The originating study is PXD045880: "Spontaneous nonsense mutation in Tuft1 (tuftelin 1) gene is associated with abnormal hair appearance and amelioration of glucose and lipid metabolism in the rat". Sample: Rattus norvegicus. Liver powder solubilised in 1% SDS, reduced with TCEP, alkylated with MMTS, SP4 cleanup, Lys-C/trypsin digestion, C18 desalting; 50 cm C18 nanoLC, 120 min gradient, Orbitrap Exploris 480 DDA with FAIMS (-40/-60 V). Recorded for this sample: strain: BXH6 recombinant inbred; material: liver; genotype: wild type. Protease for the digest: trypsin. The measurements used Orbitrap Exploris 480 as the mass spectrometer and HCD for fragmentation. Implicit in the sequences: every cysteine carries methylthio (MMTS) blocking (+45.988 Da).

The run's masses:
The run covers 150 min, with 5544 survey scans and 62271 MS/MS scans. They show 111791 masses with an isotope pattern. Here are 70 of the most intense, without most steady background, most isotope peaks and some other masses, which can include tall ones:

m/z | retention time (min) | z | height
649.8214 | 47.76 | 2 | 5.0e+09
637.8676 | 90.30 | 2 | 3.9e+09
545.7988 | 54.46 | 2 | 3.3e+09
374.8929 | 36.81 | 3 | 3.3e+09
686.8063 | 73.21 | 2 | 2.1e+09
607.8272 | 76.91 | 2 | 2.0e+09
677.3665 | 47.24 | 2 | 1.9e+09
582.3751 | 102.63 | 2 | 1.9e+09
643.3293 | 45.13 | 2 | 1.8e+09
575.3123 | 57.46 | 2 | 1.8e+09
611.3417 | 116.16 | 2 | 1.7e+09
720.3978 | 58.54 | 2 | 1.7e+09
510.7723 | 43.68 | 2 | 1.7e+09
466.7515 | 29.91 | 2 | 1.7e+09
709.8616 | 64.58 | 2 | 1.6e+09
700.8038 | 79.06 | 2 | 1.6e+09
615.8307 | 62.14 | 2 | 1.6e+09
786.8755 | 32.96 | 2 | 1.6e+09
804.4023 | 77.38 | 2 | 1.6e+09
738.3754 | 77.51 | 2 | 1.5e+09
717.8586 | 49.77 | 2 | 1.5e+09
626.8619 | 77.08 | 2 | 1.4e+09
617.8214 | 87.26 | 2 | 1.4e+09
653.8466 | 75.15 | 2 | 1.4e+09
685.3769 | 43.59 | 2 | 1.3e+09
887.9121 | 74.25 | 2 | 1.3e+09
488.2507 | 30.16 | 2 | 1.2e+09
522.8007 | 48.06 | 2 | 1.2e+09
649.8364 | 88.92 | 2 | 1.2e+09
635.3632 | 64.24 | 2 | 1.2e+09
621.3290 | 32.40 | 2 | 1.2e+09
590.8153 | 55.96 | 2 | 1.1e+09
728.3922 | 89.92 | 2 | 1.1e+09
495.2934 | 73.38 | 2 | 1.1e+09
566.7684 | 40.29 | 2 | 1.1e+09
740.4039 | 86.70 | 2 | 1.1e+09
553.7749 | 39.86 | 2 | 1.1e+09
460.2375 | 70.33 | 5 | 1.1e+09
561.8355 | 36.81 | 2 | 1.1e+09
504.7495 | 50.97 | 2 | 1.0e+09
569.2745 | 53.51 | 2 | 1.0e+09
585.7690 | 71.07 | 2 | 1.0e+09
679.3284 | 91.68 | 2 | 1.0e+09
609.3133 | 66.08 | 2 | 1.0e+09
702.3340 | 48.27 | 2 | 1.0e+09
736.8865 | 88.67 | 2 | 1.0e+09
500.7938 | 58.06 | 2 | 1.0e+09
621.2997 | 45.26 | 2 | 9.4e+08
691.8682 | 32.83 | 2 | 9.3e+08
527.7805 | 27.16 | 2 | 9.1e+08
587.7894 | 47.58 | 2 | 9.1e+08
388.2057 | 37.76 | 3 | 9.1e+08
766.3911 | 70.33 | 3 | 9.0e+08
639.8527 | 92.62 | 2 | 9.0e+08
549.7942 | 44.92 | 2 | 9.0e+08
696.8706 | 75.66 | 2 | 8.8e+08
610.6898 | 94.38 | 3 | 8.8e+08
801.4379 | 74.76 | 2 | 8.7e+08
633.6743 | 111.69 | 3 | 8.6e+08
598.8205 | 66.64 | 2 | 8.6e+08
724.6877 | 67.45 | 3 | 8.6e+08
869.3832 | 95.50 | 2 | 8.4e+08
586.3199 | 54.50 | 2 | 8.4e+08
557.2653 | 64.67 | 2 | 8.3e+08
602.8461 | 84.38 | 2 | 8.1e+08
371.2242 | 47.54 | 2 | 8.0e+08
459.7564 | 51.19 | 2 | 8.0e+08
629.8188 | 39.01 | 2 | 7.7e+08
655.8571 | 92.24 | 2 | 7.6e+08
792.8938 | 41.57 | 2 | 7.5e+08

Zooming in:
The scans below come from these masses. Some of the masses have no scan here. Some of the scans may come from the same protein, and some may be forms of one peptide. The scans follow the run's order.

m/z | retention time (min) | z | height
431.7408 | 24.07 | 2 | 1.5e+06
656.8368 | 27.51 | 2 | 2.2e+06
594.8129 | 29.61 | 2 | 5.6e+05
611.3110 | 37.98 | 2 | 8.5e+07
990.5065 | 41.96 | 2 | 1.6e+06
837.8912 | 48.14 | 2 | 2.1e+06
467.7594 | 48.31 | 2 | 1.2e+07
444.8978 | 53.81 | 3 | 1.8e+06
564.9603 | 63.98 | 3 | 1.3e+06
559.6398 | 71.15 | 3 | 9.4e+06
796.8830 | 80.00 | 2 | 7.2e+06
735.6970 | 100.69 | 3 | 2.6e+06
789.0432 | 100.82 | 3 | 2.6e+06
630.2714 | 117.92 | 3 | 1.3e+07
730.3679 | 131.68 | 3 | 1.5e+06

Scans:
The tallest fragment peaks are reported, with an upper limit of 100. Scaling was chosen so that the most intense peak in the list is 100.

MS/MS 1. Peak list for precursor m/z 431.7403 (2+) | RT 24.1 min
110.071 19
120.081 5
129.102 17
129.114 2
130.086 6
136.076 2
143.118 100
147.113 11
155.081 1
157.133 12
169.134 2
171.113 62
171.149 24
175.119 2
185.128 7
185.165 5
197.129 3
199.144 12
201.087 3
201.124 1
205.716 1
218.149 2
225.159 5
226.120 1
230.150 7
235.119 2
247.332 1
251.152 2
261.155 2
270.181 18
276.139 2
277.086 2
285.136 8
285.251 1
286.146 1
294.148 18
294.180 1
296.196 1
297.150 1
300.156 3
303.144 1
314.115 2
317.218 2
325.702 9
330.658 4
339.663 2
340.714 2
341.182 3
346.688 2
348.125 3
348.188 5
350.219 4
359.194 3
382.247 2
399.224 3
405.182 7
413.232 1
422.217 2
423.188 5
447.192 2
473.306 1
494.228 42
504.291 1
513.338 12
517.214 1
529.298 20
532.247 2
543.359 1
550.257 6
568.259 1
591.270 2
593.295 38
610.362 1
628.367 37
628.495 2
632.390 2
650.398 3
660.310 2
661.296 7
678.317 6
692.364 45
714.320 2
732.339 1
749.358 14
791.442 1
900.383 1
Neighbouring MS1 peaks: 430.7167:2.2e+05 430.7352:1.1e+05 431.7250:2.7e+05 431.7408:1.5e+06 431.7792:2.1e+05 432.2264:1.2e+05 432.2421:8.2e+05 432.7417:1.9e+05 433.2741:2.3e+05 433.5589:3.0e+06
Fragment ions:
143.118,a2
171.113,b2
692.364,y6
494.228,y4
593.295,y5
628.367,y6-CH4SO
171.149,int VV-CO
529.298,y5-CH4SO
294.148,y2
270.181,b3
129.102,y1-H2O
199.144,int VV
147.113,y1
405.182,y3-H2O
230.150,y2-CH4SO
130.086,y1-NH3
423.188,y3
399.224,int VVAE
201.087,int AE
300.156,int VAE
359.194,y3-CH4SO
348.125,int AEM(+15.99)
447.192,int VAEM(+15.99)
276.139,y2-H2O
277.086,int EM(+15.99)
346.688,y6(2+)
297.150,y5(2+)
Putative peptide: AVVVAEM(+15.99)K, 0.99
From: Argininosuccinate lyase (Asl, P20673)

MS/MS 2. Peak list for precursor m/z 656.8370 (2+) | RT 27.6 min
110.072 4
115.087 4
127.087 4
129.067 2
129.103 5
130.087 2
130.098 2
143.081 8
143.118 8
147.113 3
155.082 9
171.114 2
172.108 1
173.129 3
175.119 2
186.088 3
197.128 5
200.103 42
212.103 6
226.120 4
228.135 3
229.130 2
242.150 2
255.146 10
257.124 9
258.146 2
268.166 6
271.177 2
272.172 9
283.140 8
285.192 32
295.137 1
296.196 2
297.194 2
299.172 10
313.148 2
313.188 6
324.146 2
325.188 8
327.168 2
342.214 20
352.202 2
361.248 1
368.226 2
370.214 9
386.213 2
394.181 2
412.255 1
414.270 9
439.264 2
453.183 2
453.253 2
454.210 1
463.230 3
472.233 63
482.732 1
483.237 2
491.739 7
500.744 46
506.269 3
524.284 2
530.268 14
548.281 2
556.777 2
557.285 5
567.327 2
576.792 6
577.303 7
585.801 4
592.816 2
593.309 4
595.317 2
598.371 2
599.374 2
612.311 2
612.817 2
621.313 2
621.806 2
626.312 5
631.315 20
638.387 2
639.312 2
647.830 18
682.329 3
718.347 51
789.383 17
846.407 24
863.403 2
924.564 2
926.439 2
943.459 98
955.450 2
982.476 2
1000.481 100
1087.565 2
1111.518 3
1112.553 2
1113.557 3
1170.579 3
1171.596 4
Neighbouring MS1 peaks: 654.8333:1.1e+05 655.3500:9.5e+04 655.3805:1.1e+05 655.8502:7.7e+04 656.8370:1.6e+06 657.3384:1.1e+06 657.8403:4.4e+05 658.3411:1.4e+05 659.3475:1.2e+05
Fragment ions:
1000.481,y11
943.459,y10
472.233,y10(2+)
718.347,y7
500.744,y11(2+)
200.103,b3
285.192,a4
846.407,y9
631.315,y6
647.830,p-H2O(2+)
789.383,y8
530.268,y5
299.172,int AGLG
255.146,y2-NH3
155.082,int GP
272.172,y2
143.081,b2
143.118,int GL-CO
283.140,int GPGA
325.188,int GLGP
491.739,y11-H2O(2+)
577.303,b8-H2O
268.166,int LGP
576.792,y13-H2O(2+)
313.188,b4
212.103,int NP
557.285,y12(2+)
226.120,int PGA
585.801,y13(2+)
127.087,int GP-CO
115.087,a2
506.269,b7-H2O
463.230,y10-H2O(2+)
1170.579,y13
228.135,int GLG
1113.557,y12
352.202,b5-H2O
175.119,y1
982.476,y11-H2O
595.317,b8
171.114,int GL
242.150,int AGL
386.213,y3
548.281,y12-H2O(2+)
313.148,int PGAS
129.067,int AG
524.284,b7
567.327,a8
621.313,y14(2+)
612.817,y14-H2O(2+) isotope
612.311,y14-H2O(2+)
926.439,y10-NH3
172.108,a3
Putative peptide: AAGLGPGASTGSNPR, 0.99
From: Tight junction protein 3 (Tjp3, D3Z8G7)

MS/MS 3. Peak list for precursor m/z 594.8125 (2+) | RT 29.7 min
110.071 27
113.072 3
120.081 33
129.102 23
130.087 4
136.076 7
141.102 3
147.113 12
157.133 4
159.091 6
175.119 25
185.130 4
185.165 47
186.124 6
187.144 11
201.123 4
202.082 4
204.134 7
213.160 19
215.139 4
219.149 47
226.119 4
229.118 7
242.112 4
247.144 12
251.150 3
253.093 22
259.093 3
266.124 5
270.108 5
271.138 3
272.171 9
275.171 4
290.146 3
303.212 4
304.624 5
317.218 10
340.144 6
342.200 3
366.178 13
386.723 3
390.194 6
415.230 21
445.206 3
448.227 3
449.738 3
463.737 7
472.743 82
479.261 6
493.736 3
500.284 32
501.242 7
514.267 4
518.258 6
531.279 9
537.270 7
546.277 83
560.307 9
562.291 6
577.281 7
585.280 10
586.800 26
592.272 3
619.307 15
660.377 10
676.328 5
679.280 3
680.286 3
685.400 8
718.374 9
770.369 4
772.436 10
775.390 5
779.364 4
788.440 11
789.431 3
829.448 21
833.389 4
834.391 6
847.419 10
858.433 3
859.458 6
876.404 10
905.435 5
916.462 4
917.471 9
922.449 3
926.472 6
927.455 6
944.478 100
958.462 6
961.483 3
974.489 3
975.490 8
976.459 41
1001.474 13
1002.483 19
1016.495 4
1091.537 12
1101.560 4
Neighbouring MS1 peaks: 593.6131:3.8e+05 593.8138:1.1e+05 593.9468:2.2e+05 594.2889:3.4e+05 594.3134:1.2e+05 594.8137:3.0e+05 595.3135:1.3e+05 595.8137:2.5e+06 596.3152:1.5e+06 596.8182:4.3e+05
Fragment ions:
185.165,a2
976.459,y8
129.102,y1-H2O
213.160,b2
619.307,y5
147.113,y1
847.419,y7
718.374,y6
390.194,y3
518.258,y4
130.087,y1-NH3
275.171,y2
342.200,b3
Putative peptide: VIEEVTQDQK, 0.99
From: Conserved oligomeric Golgi complex subunit 1 (Cog1, A0A8I6AFV4)

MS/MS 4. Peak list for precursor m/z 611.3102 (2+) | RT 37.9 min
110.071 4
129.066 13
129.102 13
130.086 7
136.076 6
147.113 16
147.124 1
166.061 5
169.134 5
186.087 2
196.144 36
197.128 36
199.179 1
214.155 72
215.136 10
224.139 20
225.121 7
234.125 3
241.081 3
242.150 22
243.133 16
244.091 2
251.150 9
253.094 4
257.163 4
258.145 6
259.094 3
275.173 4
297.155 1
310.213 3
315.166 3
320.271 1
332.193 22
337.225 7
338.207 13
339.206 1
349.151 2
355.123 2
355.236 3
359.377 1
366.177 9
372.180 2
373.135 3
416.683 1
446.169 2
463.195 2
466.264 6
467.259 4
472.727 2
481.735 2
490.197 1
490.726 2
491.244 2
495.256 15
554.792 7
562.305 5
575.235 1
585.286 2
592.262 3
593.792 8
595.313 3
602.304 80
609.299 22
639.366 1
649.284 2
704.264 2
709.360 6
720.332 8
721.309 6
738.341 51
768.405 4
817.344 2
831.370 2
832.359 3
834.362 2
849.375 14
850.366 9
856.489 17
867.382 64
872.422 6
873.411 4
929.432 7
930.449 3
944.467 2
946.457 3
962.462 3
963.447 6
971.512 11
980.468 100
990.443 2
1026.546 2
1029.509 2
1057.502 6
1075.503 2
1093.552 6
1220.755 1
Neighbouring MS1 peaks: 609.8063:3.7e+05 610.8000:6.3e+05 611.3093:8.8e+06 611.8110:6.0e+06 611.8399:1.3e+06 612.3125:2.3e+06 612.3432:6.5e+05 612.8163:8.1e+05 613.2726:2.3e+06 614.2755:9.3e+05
Fragment ions:
980.468,y8
602.304,p-H2O(2+)
214.155,a2
867.382,y7
738.341,y6
242.150,b2
609.299,y5
332.193,y3
224.139,b2-H2O
147.113,y1
243.133,int LE
495.256,y4
849.375,y7-H2O
338.207,b3-NH3
129.102,y1-H2O
850.366,y7-NH3
720.332,y6-H2O
225.121,b2-NH3
337.225,b3-H2O
130.086,y1-NH3
929.432,b8-H2O
963.447,y8-NH3
721.309,y6-NH3
1093.552,y9
136.076,imm. Y
872.422,b7-H2O
1057.502,b9-H2O
466.264,b4-H2O
258.145,y2-NH3
275.173,y2
257.163,y2-H2O
962.462,y8-H2O
355.236,b3
373.135,int EEN
241.081,int EE-H2O
595.313,b5-H2O
259.094,int EE
315.166,y3-NH3
1075.503,b9
481.735,y8-H2O(2+)
349.151,int YGQ
186.087,int GQ
244.091,int EN
355.123,int EEN-H2O
463.195,int NYGQ
Putative peptide: QILEENYGQK, 0.99
From: Farnesyl pyrophosphate synthase (Fdps, P05369)

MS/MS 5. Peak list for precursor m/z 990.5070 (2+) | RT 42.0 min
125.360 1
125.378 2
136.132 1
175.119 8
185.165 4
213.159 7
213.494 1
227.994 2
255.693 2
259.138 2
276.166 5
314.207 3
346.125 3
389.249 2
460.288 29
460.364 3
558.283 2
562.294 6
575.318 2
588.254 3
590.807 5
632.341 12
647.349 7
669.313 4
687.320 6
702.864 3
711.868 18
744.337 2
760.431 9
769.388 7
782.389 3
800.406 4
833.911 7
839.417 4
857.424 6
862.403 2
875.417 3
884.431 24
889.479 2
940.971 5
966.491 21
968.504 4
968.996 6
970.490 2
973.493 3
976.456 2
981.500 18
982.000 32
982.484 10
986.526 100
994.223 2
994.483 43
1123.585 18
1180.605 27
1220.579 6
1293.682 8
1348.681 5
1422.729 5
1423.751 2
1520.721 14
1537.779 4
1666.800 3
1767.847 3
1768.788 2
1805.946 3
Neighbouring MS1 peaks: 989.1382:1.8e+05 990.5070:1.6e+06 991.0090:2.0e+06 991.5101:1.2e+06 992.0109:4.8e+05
Fragment ions:
986.526,y9
994.483,b9
982.000,p-NH3(2+)
460.288,y4
1180.605,y11
884.431,y16(2+)
966.491,a9
981.500,p-H2O(2+)
711.868,y13(2+)
1123.585,y10
1520.721,b14
632.341,y6
760.431,y7
1293.682,y12
175.119,y1
213.159,b2
833.911,y15(2+)
647.349,y12(2+)
769.388,y14(2+)
687.320,b6
562.294,y10(2+)
1220.579,b11
857.424,b8
1348.681,b12
940.971,y17(2+)
276.166,y2
1422.729,y13
590.807,y11(2+)
185.165,a2
968.504,y9-H2O
669.313,b6-H2O
800.406,b7
839.417,b8-H2O
1767.847,y16
702.864,y13-H2O(2+)
314.207,b3
346.125,int TED
875.417,y16-H2O(2+)
782.389,b7-H2O
1666.800,y15
889.479,y8
389.249,y3
558.283,b5
575.318,y5
259.138,y2-NH3
Putative peptide: VLTEDELGHPEKGDAITR, 0.99
From: Farnesyl pyrophosphate synthase (Fdps, P05369)

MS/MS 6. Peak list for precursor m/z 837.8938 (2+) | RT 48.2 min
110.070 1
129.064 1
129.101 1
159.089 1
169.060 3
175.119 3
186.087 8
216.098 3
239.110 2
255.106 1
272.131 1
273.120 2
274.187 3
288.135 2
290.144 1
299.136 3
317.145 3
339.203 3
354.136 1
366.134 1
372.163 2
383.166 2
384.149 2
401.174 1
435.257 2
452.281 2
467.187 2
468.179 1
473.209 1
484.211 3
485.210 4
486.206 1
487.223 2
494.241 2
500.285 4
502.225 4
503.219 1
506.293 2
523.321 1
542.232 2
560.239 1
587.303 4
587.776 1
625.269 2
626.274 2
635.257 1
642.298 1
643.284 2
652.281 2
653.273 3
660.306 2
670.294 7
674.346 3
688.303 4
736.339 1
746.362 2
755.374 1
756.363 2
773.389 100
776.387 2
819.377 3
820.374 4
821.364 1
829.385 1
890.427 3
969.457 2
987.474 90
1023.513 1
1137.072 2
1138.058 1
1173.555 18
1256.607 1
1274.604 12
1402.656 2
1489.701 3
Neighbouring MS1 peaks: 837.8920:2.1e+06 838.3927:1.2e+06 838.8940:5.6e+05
Fragment ions:
987.474,y9
1173.555,y10
1274.604,y11
186.087,b2
670.294,b6-H2O
500.285,y4
688.303,b6
502.225,b5
1489.701,y13
674.346,y6
317.145,int SQT
175.119,y1
216.098,int QS
169.060,b2-NH3
274.187,y2
890.427,y8
484.211,b5-H2O
299.136,int SQT-H2O
383.166,b4-H2O
273.120,b3
494.241,y9(2+)
288.135,int TW
660.306,a6
1402.656,y12
384.149,b4-NH3
969.457,y9-H2O
159.089,imm. W
829.385,p-NH3(2+)
255.106,b3-H2O
401.174,b4
736.339,y13-H2O(2+)
Putative peptide: GQSQTWPDTSSPEVR, 0.99
From: Serine/arginine repetitive matrix 2 (Srrm2, A0A8I6A2Y2)

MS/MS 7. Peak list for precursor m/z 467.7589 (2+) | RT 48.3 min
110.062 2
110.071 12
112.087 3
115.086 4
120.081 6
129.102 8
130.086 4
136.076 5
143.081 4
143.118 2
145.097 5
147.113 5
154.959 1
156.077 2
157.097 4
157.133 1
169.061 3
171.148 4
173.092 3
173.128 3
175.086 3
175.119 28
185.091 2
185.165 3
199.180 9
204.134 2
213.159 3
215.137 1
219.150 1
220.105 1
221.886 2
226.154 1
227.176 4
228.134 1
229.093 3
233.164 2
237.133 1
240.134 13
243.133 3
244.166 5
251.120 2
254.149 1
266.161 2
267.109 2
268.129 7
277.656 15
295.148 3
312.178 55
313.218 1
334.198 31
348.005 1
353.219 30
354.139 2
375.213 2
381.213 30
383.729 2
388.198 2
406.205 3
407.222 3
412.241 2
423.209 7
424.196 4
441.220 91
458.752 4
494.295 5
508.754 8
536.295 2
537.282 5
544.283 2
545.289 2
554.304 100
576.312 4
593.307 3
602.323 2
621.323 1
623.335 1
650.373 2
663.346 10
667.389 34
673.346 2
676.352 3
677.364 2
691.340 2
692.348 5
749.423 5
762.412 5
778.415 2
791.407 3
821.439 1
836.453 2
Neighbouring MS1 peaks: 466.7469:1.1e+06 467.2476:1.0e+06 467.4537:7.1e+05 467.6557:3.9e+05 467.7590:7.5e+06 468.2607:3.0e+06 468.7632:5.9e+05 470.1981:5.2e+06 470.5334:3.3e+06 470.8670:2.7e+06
Fragment ions:
554.304,y4
441.220,y3
312.178,y2
667.389,y5
334.198,y5(2+)
381.213,b4
353.219,a4
175.119,y1
277.656,y4(2+)
240.134,a3
110.071,imm. H
199.180,int LL-CO
129.102,int GV-CO
423.209,y3-H2O
268.129,b3
749.423,y6-NH3
537.282,y4-NH3
494.295,b5
458.752,p-H2O(2+)
227.176,int LL
424.196,y3-NH3
157.097,int GV
169.061,b2
112.087,imm. R-NH3
243.133,int LE
295.148,y2-NH3
185.165,int VL-CO
213.159,int VL
412.241,y7(2+)
536.295,y4-H2O
267.109,int EH
383.729,y6(2+)
623.335,b6
215.137,int LE-CO
Putative peptide: (-17.03)-QGVLLEHR, 0.99
From: Peroxiredoxin-like 2A (Prxl2a, Q6AXX6)

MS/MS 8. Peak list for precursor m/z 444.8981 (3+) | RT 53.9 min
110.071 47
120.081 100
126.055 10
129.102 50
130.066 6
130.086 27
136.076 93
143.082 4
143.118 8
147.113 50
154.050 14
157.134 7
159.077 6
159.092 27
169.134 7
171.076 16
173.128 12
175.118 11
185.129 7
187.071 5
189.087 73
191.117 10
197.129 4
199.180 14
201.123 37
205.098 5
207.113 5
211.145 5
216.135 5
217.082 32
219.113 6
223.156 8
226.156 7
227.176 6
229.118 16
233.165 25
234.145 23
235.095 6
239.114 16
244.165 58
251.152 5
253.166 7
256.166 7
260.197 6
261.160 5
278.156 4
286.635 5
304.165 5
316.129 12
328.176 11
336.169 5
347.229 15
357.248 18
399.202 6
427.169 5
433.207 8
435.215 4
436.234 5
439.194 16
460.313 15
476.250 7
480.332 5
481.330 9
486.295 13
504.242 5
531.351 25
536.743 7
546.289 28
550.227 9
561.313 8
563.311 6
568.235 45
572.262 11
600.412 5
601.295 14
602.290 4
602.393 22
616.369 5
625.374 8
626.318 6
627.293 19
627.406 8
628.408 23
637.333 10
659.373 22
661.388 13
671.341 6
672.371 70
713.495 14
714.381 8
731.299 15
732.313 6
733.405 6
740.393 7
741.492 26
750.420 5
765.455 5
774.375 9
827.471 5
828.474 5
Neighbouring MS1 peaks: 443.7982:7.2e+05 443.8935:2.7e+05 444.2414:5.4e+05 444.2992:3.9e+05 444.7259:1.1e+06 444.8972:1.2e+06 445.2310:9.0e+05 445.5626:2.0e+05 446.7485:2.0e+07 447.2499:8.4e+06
Fragment ions:
136.076,imm. Y
129.102,y1-H2O
147.113,y1
110.071,imm. H
568.235,b5
130.086,y1-NH3
531.351,y5
234.145,y2
602.393,y6
239.114,b2
439.194,b4
347.229,y3
731.299,b6
460.313,y4
550.227,b5-H2O
256.166,int AAL
765.455,y7
216.135,y2-H2O
Putative peptide: HTAEEYAALLSK, 0.99
From: NmrA-like family domain-containing protein 1 (RGD1311451_predicted, A6K4R6)

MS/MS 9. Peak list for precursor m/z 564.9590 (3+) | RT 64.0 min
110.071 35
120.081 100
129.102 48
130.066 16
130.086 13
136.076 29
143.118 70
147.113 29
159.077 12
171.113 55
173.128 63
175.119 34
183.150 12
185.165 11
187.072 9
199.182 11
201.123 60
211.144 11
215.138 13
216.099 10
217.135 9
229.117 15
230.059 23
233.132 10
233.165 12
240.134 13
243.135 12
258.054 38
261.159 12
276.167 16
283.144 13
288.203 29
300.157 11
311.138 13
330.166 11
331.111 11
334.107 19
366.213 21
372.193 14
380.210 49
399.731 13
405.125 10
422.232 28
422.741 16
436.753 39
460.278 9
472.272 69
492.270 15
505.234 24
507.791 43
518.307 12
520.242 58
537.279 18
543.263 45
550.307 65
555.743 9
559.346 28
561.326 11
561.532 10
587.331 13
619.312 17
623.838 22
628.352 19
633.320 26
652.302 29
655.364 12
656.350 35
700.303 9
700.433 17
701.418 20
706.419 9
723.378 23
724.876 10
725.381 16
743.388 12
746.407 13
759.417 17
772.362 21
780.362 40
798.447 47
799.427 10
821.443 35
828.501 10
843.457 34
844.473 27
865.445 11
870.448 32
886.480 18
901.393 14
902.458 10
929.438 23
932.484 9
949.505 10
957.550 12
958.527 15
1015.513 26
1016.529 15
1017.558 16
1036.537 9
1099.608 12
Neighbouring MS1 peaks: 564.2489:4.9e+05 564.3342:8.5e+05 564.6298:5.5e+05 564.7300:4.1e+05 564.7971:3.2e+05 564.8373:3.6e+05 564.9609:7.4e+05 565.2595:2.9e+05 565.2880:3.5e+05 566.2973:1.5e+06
Fragment ions:
120.081,imm. F
550.307,y9(2+)
110.071,imm. H
175.119,y1
623.838,y10(2+)
334.107,b3
655.364,y5
1099.608,y9
159.077,a2
518.307,y4
187.072,b2
Putative peptide: DAM(+15.99)LFPSFIHSQKR, 0.90
From: Catalase (Cat, P04762)

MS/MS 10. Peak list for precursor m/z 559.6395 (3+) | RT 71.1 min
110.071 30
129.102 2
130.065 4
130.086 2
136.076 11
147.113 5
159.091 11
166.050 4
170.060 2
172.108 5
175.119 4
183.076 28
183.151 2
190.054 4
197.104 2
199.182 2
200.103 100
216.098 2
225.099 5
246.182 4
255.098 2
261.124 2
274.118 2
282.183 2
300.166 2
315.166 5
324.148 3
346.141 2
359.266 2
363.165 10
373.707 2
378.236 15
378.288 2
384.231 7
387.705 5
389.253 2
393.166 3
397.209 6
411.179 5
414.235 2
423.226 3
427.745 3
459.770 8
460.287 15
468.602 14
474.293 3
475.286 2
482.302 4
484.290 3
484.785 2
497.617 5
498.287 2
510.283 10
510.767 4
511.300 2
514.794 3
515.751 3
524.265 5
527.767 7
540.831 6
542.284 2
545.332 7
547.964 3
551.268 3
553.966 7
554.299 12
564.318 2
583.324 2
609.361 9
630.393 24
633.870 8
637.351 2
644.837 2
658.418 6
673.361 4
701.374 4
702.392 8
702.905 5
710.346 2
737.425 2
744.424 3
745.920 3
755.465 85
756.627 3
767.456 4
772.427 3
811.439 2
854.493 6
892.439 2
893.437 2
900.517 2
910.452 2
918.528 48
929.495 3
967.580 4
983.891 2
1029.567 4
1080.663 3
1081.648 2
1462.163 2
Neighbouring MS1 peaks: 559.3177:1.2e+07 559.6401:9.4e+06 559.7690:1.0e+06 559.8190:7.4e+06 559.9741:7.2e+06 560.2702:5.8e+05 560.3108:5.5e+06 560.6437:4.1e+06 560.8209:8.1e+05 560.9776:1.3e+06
Fragment ions:
110.071,imm. H
630.393,y6
460.287,y4
468.602,y12(3+)
554.299,p-NH3(3+) isotope
159.091,imm. W
702.392,y12(2+)
633.870,y11(2+)
384.231,y7(2+)
553.966,p-NH3(3+)
854.493,y8
540.831,y10(2+)
497.617,y13(3+)
411.179,b3
524.265,b8(2+)
967.580,y9
175.119,y1
701.374,b12(2+)
767.456,y7
393.166,b3-H2O
745.920,y13(2+)
1080.663,y10
484.290,y9(2+)
427.745,y8(2+)
910.452,b7
389.253,y3
274.118,b2
893.437,b7-H2O isotope
644.837,b11(2+)
892.439,b7-H2O
710.346,b5
475.286,y9-H2O(2+)
Putative peptide: WSHWILSHAVALTR, 0.99
From: Argininosuccinate lyase (Asl, P20673)
Probable second peptide in the scan: AQYPIADLVK/2 at m/z 559.32, with y1 147.113, b2 200.103, y2 246.182, y3 359.266, b3 363.165, y4 474.293, y5 545.332, y6 658.418, y7 755.465, y8 918.528

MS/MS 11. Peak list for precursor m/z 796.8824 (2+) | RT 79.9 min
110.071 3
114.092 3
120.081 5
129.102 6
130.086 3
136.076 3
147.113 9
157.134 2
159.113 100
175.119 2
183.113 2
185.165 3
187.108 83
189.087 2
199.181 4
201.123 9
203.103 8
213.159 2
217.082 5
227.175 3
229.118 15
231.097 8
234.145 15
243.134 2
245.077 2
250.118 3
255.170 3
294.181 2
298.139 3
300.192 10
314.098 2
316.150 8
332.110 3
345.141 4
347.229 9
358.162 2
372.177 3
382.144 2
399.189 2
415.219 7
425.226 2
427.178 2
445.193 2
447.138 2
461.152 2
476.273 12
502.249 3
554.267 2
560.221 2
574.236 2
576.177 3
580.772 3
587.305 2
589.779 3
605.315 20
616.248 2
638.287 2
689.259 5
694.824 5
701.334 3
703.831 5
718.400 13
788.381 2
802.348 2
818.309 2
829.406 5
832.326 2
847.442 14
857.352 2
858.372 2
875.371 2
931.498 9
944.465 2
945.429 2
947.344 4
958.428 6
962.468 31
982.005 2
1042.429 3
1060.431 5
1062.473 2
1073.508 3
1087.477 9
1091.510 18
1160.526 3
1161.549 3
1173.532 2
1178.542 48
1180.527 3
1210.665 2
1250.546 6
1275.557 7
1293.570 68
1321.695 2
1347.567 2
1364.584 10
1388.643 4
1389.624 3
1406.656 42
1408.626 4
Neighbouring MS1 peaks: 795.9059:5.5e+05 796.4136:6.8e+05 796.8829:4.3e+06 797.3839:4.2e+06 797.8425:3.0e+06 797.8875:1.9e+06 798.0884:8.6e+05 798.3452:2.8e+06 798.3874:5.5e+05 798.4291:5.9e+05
Fragment ions:
159.113,a2
187.108,b2
1293.570,y11
1178.542,y10
1406.656,y12
962.468,y8
605.315,y5
1091.510,y9
234.145,y2
229.118,int LD
847.442,y7
718.400,y6
476.273,y4
300.192,b3
201.123,int LS
347.229,y3
147.113,y1
316.150,int LDS
1275.557,y11-H2O
415.219,b4
129.102,y1-H2O
694.824,y12-H2O(2+)
703.831,y12(2+)
217.082,int SE
1388.643,y12-H2O
1160.526,y10-H2O
332.110,int DSE
1073.508,y9-H2O
130.086,y1-NH3
185.165,int VL-CO
298.139,int LDS-H2O
580.772,y10-H2O(2+)
372.177,int EIE
1389.624,y12-NH3
589.779,y10(2+)
502.249,b5
213.159,int VL
587.305,y5-H2O
944.465,y8-H2O
183.113,int LS-H2O
445.193,int LDSE
358.162,int DEI
857.352,b8-H2O
875.371,b8
245.077,int ED
314.098,int DSE-H2O
461.152,int SEDE
243.134,int EI
447.138,int DSED
189.087,int SE-CO
638.287,y11-H2O(2+)
Putative peptide: SVLDSEDEIEELSK, 0.99
From: Chitinase domain-containing protein 1 (Chid1, A0JPQ9)
Probable second peptide in the scan: TENYEEQFEMFK/2 at m/z 797.84, with b2 231.097, y2 294.181, b3 345.141, y4 554.267, y5 701.334, y8 1087.477, y9 1250.546, y10 1364.584

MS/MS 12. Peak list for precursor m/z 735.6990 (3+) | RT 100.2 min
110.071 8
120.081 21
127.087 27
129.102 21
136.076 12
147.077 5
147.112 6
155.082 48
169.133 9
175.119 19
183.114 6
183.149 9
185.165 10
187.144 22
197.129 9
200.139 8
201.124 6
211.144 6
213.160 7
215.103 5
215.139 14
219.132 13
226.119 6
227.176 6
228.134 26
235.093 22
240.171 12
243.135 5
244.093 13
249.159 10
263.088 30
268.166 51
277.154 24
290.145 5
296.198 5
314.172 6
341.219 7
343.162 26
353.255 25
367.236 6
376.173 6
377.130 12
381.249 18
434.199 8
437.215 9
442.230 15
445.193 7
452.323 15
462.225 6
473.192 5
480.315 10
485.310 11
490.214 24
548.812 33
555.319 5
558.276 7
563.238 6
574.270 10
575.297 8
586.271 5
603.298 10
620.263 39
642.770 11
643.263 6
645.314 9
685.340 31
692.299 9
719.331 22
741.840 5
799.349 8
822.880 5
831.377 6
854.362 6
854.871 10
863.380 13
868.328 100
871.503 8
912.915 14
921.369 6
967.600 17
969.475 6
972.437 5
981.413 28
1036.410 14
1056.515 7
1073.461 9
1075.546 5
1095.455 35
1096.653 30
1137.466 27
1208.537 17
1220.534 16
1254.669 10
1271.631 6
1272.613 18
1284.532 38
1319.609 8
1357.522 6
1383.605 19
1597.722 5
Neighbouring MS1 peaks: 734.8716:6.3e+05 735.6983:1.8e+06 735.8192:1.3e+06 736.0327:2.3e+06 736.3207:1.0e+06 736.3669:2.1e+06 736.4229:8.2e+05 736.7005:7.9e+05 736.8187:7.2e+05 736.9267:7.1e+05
Fragment ions:
268.166,b3
155.082,b2
1284.532,y10
127.087,a2
1137.466,y9
343.162,int VQD
353.255,a4
120.081,imm. F
1383.605,y11
175.119,y1
381.249,b4
1220.534,y10-CH4SO
442.230,int VQDV
452.323,a5
912.915,y15(2+)
1036.410,y8
863.380,y14(2+)
240.171,a3
642.770,y10(2+)
854.871,y14-NH3(2+)
480.315,b5
574.270,y4
437.215,y3
1073.461,y9-CH4SO
692.299,y11(2+)
645.314,y5
799.349,y13(2+)
110.071,imm. H
1319.609,y11-CH4SO
341.219,int LVQ
314.172,int DVV
831.377,y14-CH4SO(2+)
290.145,y2
741.840,y12(2+)
Putative peptide: GPLLVQDVVFTDEM(+15.99)AHFDR, 0.99
From: Catalase (Cat, P04762)
Probable second peptide in the scan: LCLNICVGESGDR/2 at m/z 735.82, with b2 263.088, b3 376.173, y4 434.199, b4 490.214, y5 563.238, b5 603.298, y6 620.263, y7 719.331, y8 868.328, y9 981.413, y10 1095.455, y11 1208.537

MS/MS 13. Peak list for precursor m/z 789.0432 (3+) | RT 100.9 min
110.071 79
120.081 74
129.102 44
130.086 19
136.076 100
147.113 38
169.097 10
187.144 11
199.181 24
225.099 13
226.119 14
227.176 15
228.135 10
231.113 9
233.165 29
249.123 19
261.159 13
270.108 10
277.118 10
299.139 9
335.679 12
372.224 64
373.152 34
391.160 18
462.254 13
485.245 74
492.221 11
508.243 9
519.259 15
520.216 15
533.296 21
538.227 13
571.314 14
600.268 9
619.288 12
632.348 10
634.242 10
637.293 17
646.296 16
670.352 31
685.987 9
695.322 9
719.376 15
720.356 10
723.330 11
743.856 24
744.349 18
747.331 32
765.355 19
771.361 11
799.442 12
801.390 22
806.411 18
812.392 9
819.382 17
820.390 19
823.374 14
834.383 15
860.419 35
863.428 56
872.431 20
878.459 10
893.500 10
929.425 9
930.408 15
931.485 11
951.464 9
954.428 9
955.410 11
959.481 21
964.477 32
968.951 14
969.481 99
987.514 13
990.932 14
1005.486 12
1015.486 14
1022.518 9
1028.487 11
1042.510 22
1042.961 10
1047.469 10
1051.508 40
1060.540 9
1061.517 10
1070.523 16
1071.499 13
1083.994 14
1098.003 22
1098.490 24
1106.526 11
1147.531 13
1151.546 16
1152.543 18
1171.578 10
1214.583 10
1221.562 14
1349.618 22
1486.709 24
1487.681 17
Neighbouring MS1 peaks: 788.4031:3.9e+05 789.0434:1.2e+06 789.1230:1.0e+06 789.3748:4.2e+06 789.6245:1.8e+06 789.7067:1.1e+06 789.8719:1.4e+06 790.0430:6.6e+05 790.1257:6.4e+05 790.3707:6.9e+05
Fragment ions:
136.076,imm. Y
120.081,imm. F
372.224,y3
863.428,y8
129.102,y1-H2O
1051.508,y10
147.113,y1
860.419,b7-H2O
373.152,b3-H2O
964.477,y9
130.086,y1-NH3
765.355,b6
249.123,a2
391.160,b3
806.411,y7
1152.543,b10 isotope
744.349,y14(2+)
1487.681,y14
637.293,b5
1151.546,b10
719.376,y6
520.216,b4-H2O
519.259,y4
987.514,y10-CH4SO
538.227,b4
619.288,b5-H2O
277.118,b2
632.348,y5
1214.583,y11
Putative peptide: EFNFVQLSDAYSTGSSLM(+15.99)PQK, 0.99
From: Argininosuccinate lyase (Asl, P20673)

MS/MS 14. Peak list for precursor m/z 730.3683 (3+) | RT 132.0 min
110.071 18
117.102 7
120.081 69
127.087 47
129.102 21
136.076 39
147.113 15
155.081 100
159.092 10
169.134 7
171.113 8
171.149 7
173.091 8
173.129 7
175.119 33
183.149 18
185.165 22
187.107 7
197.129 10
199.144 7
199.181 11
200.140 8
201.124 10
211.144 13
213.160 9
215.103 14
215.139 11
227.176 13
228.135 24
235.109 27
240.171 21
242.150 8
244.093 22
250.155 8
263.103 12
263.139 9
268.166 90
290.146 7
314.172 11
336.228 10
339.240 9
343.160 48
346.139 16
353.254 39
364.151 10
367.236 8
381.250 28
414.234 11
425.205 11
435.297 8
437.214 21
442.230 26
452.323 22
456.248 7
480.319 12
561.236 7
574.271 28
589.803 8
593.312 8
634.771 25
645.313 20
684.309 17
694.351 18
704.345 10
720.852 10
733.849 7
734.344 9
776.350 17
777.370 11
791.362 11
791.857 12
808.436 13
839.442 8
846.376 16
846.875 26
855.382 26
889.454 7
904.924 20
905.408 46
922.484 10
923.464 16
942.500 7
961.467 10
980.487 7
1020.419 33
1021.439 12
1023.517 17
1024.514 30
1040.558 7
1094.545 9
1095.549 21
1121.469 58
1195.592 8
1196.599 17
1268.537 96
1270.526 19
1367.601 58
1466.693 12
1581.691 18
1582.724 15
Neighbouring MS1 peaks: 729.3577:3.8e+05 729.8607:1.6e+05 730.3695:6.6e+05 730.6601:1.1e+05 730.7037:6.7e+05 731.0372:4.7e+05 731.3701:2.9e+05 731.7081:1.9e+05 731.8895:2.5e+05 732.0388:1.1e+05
Compared with scan 12, this peptide measures about 15.99 Da lighter. The peaks in common include scan 12's b3, b4, b5, y1, y2, y3, y4 and y5. Shifted by that mass, divided by the ion's charge: scan 12's y8 to 1020.419, y9 to 1121.469, y10 to 1268.537, y10(2+) to 634.771, y11 to 1367.601.
Fragment ions:
155.081,b2
1268.537,y10
268.166,b3
120.081,imm. F
1121.469,y9
1367.601,y11
343.160,int VQD
127.087,a2
353.254,a4
1020.419,y8
175.119,y1
381.250,b4
574.271,y4
846.875,y14-NH3(2+)
442.230,int VQDV
855.382,y14(2+)
634.771,y10(2+)
228.135,int VQ
244.093,int QD
185.165,int LV-CO
452.323,a5
437.214,y3
240.171,a3
904.924,y15(2+)
645.313,y5
183.149,int PL-CO
110.071,imm. H
1581.691,y13
776.350,y6
684.309,y11(2+)
846.376,y14-H2O(2+)
215.103,int DV
211.144,int PL
227.176,int LL
791.857,y13(2+) isotope
480.319,b5
1466.693,y12
314.172,int DVV
791.362,y13(2+)
199.181,int LL-CO
961.467,y16(2+)
213.160,int LV
200.140,int VQ-CO
250.155,b3-H2O
171.149,int VV-CO
561.236,y9(2+)
187.107,int DV-CO
456.248,int LVQD
199.144,int VV
290.146,y2
733.849,y12(2+)
Putative peptide: GPLLVQDVVFTDEMAHFDR, 0.90
From: Catalase (Cat, P04762)
Probable second peptide in the scan: DFTATDLTEFAAR/2 at m/z 729.35, with b2 263.103, b3 364.151, y6 694.351, y9 1023.517, y10 1094.545, y11 1195.592

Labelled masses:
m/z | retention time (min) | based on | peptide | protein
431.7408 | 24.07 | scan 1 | AVVVAEM(+15.99)K | Asl
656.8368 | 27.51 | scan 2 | AAGLGPGASTGSNPR | Tjp3
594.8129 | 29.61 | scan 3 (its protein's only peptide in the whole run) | VIEEVTQDQK | Cog1 (rests on one peptide)
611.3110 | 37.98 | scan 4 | QILEENYGQK | Fdps
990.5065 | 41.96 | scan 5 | VLTEDELGHPEKGDAITR | Fdps
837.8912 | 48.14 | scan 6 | GQSQTWPDTSSPEVR | Srrm2
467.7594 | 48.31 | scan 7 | (-17.03)-QGVLLEHR | Prxl2a
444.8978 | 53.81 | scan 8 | HTAEEYAALLSK | NmrA-like family domain-containing protein 1 (A6K4R6)
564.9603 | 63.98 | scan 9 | DAM(+15.99)LFPSFIHSQKR | Cat
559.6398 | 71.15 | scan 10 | WSHWILSHAVALTR | Asl
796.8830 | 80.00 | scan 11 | SVLDSEDEIEELSK | Chid1
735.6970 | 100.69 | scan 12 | GPLLVQDVVFTDEM(+15.99)AHFDR | Cat
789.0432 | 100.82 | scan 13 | EFNFVQLSDAYSTGSSLM(+15.99)PQK | Asl
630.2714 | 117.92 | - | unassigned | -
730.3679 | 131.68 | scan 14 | GPLLVQDVVFTDEMAHFDR | Cat

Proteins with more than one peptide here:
- Scans 1, 10 and 13: 3 peptides of Argininosuccinate lyase (Asl, P20673). These scans cover residues 169-182, 267-287 and 394-401 of its 461 residues.
- Scans 4 and 5: 2 peptides of Farnesyl pyrophosphate synthase (Fdps, P05369). These scans cover residues 27-44 and 284-293 of its 353 residues.
- Scans 9, 12 and 14: 2 peptides of Catalase (Cat, P04762). These scans cover residues 48-66 and 157-170 of its 527 residues.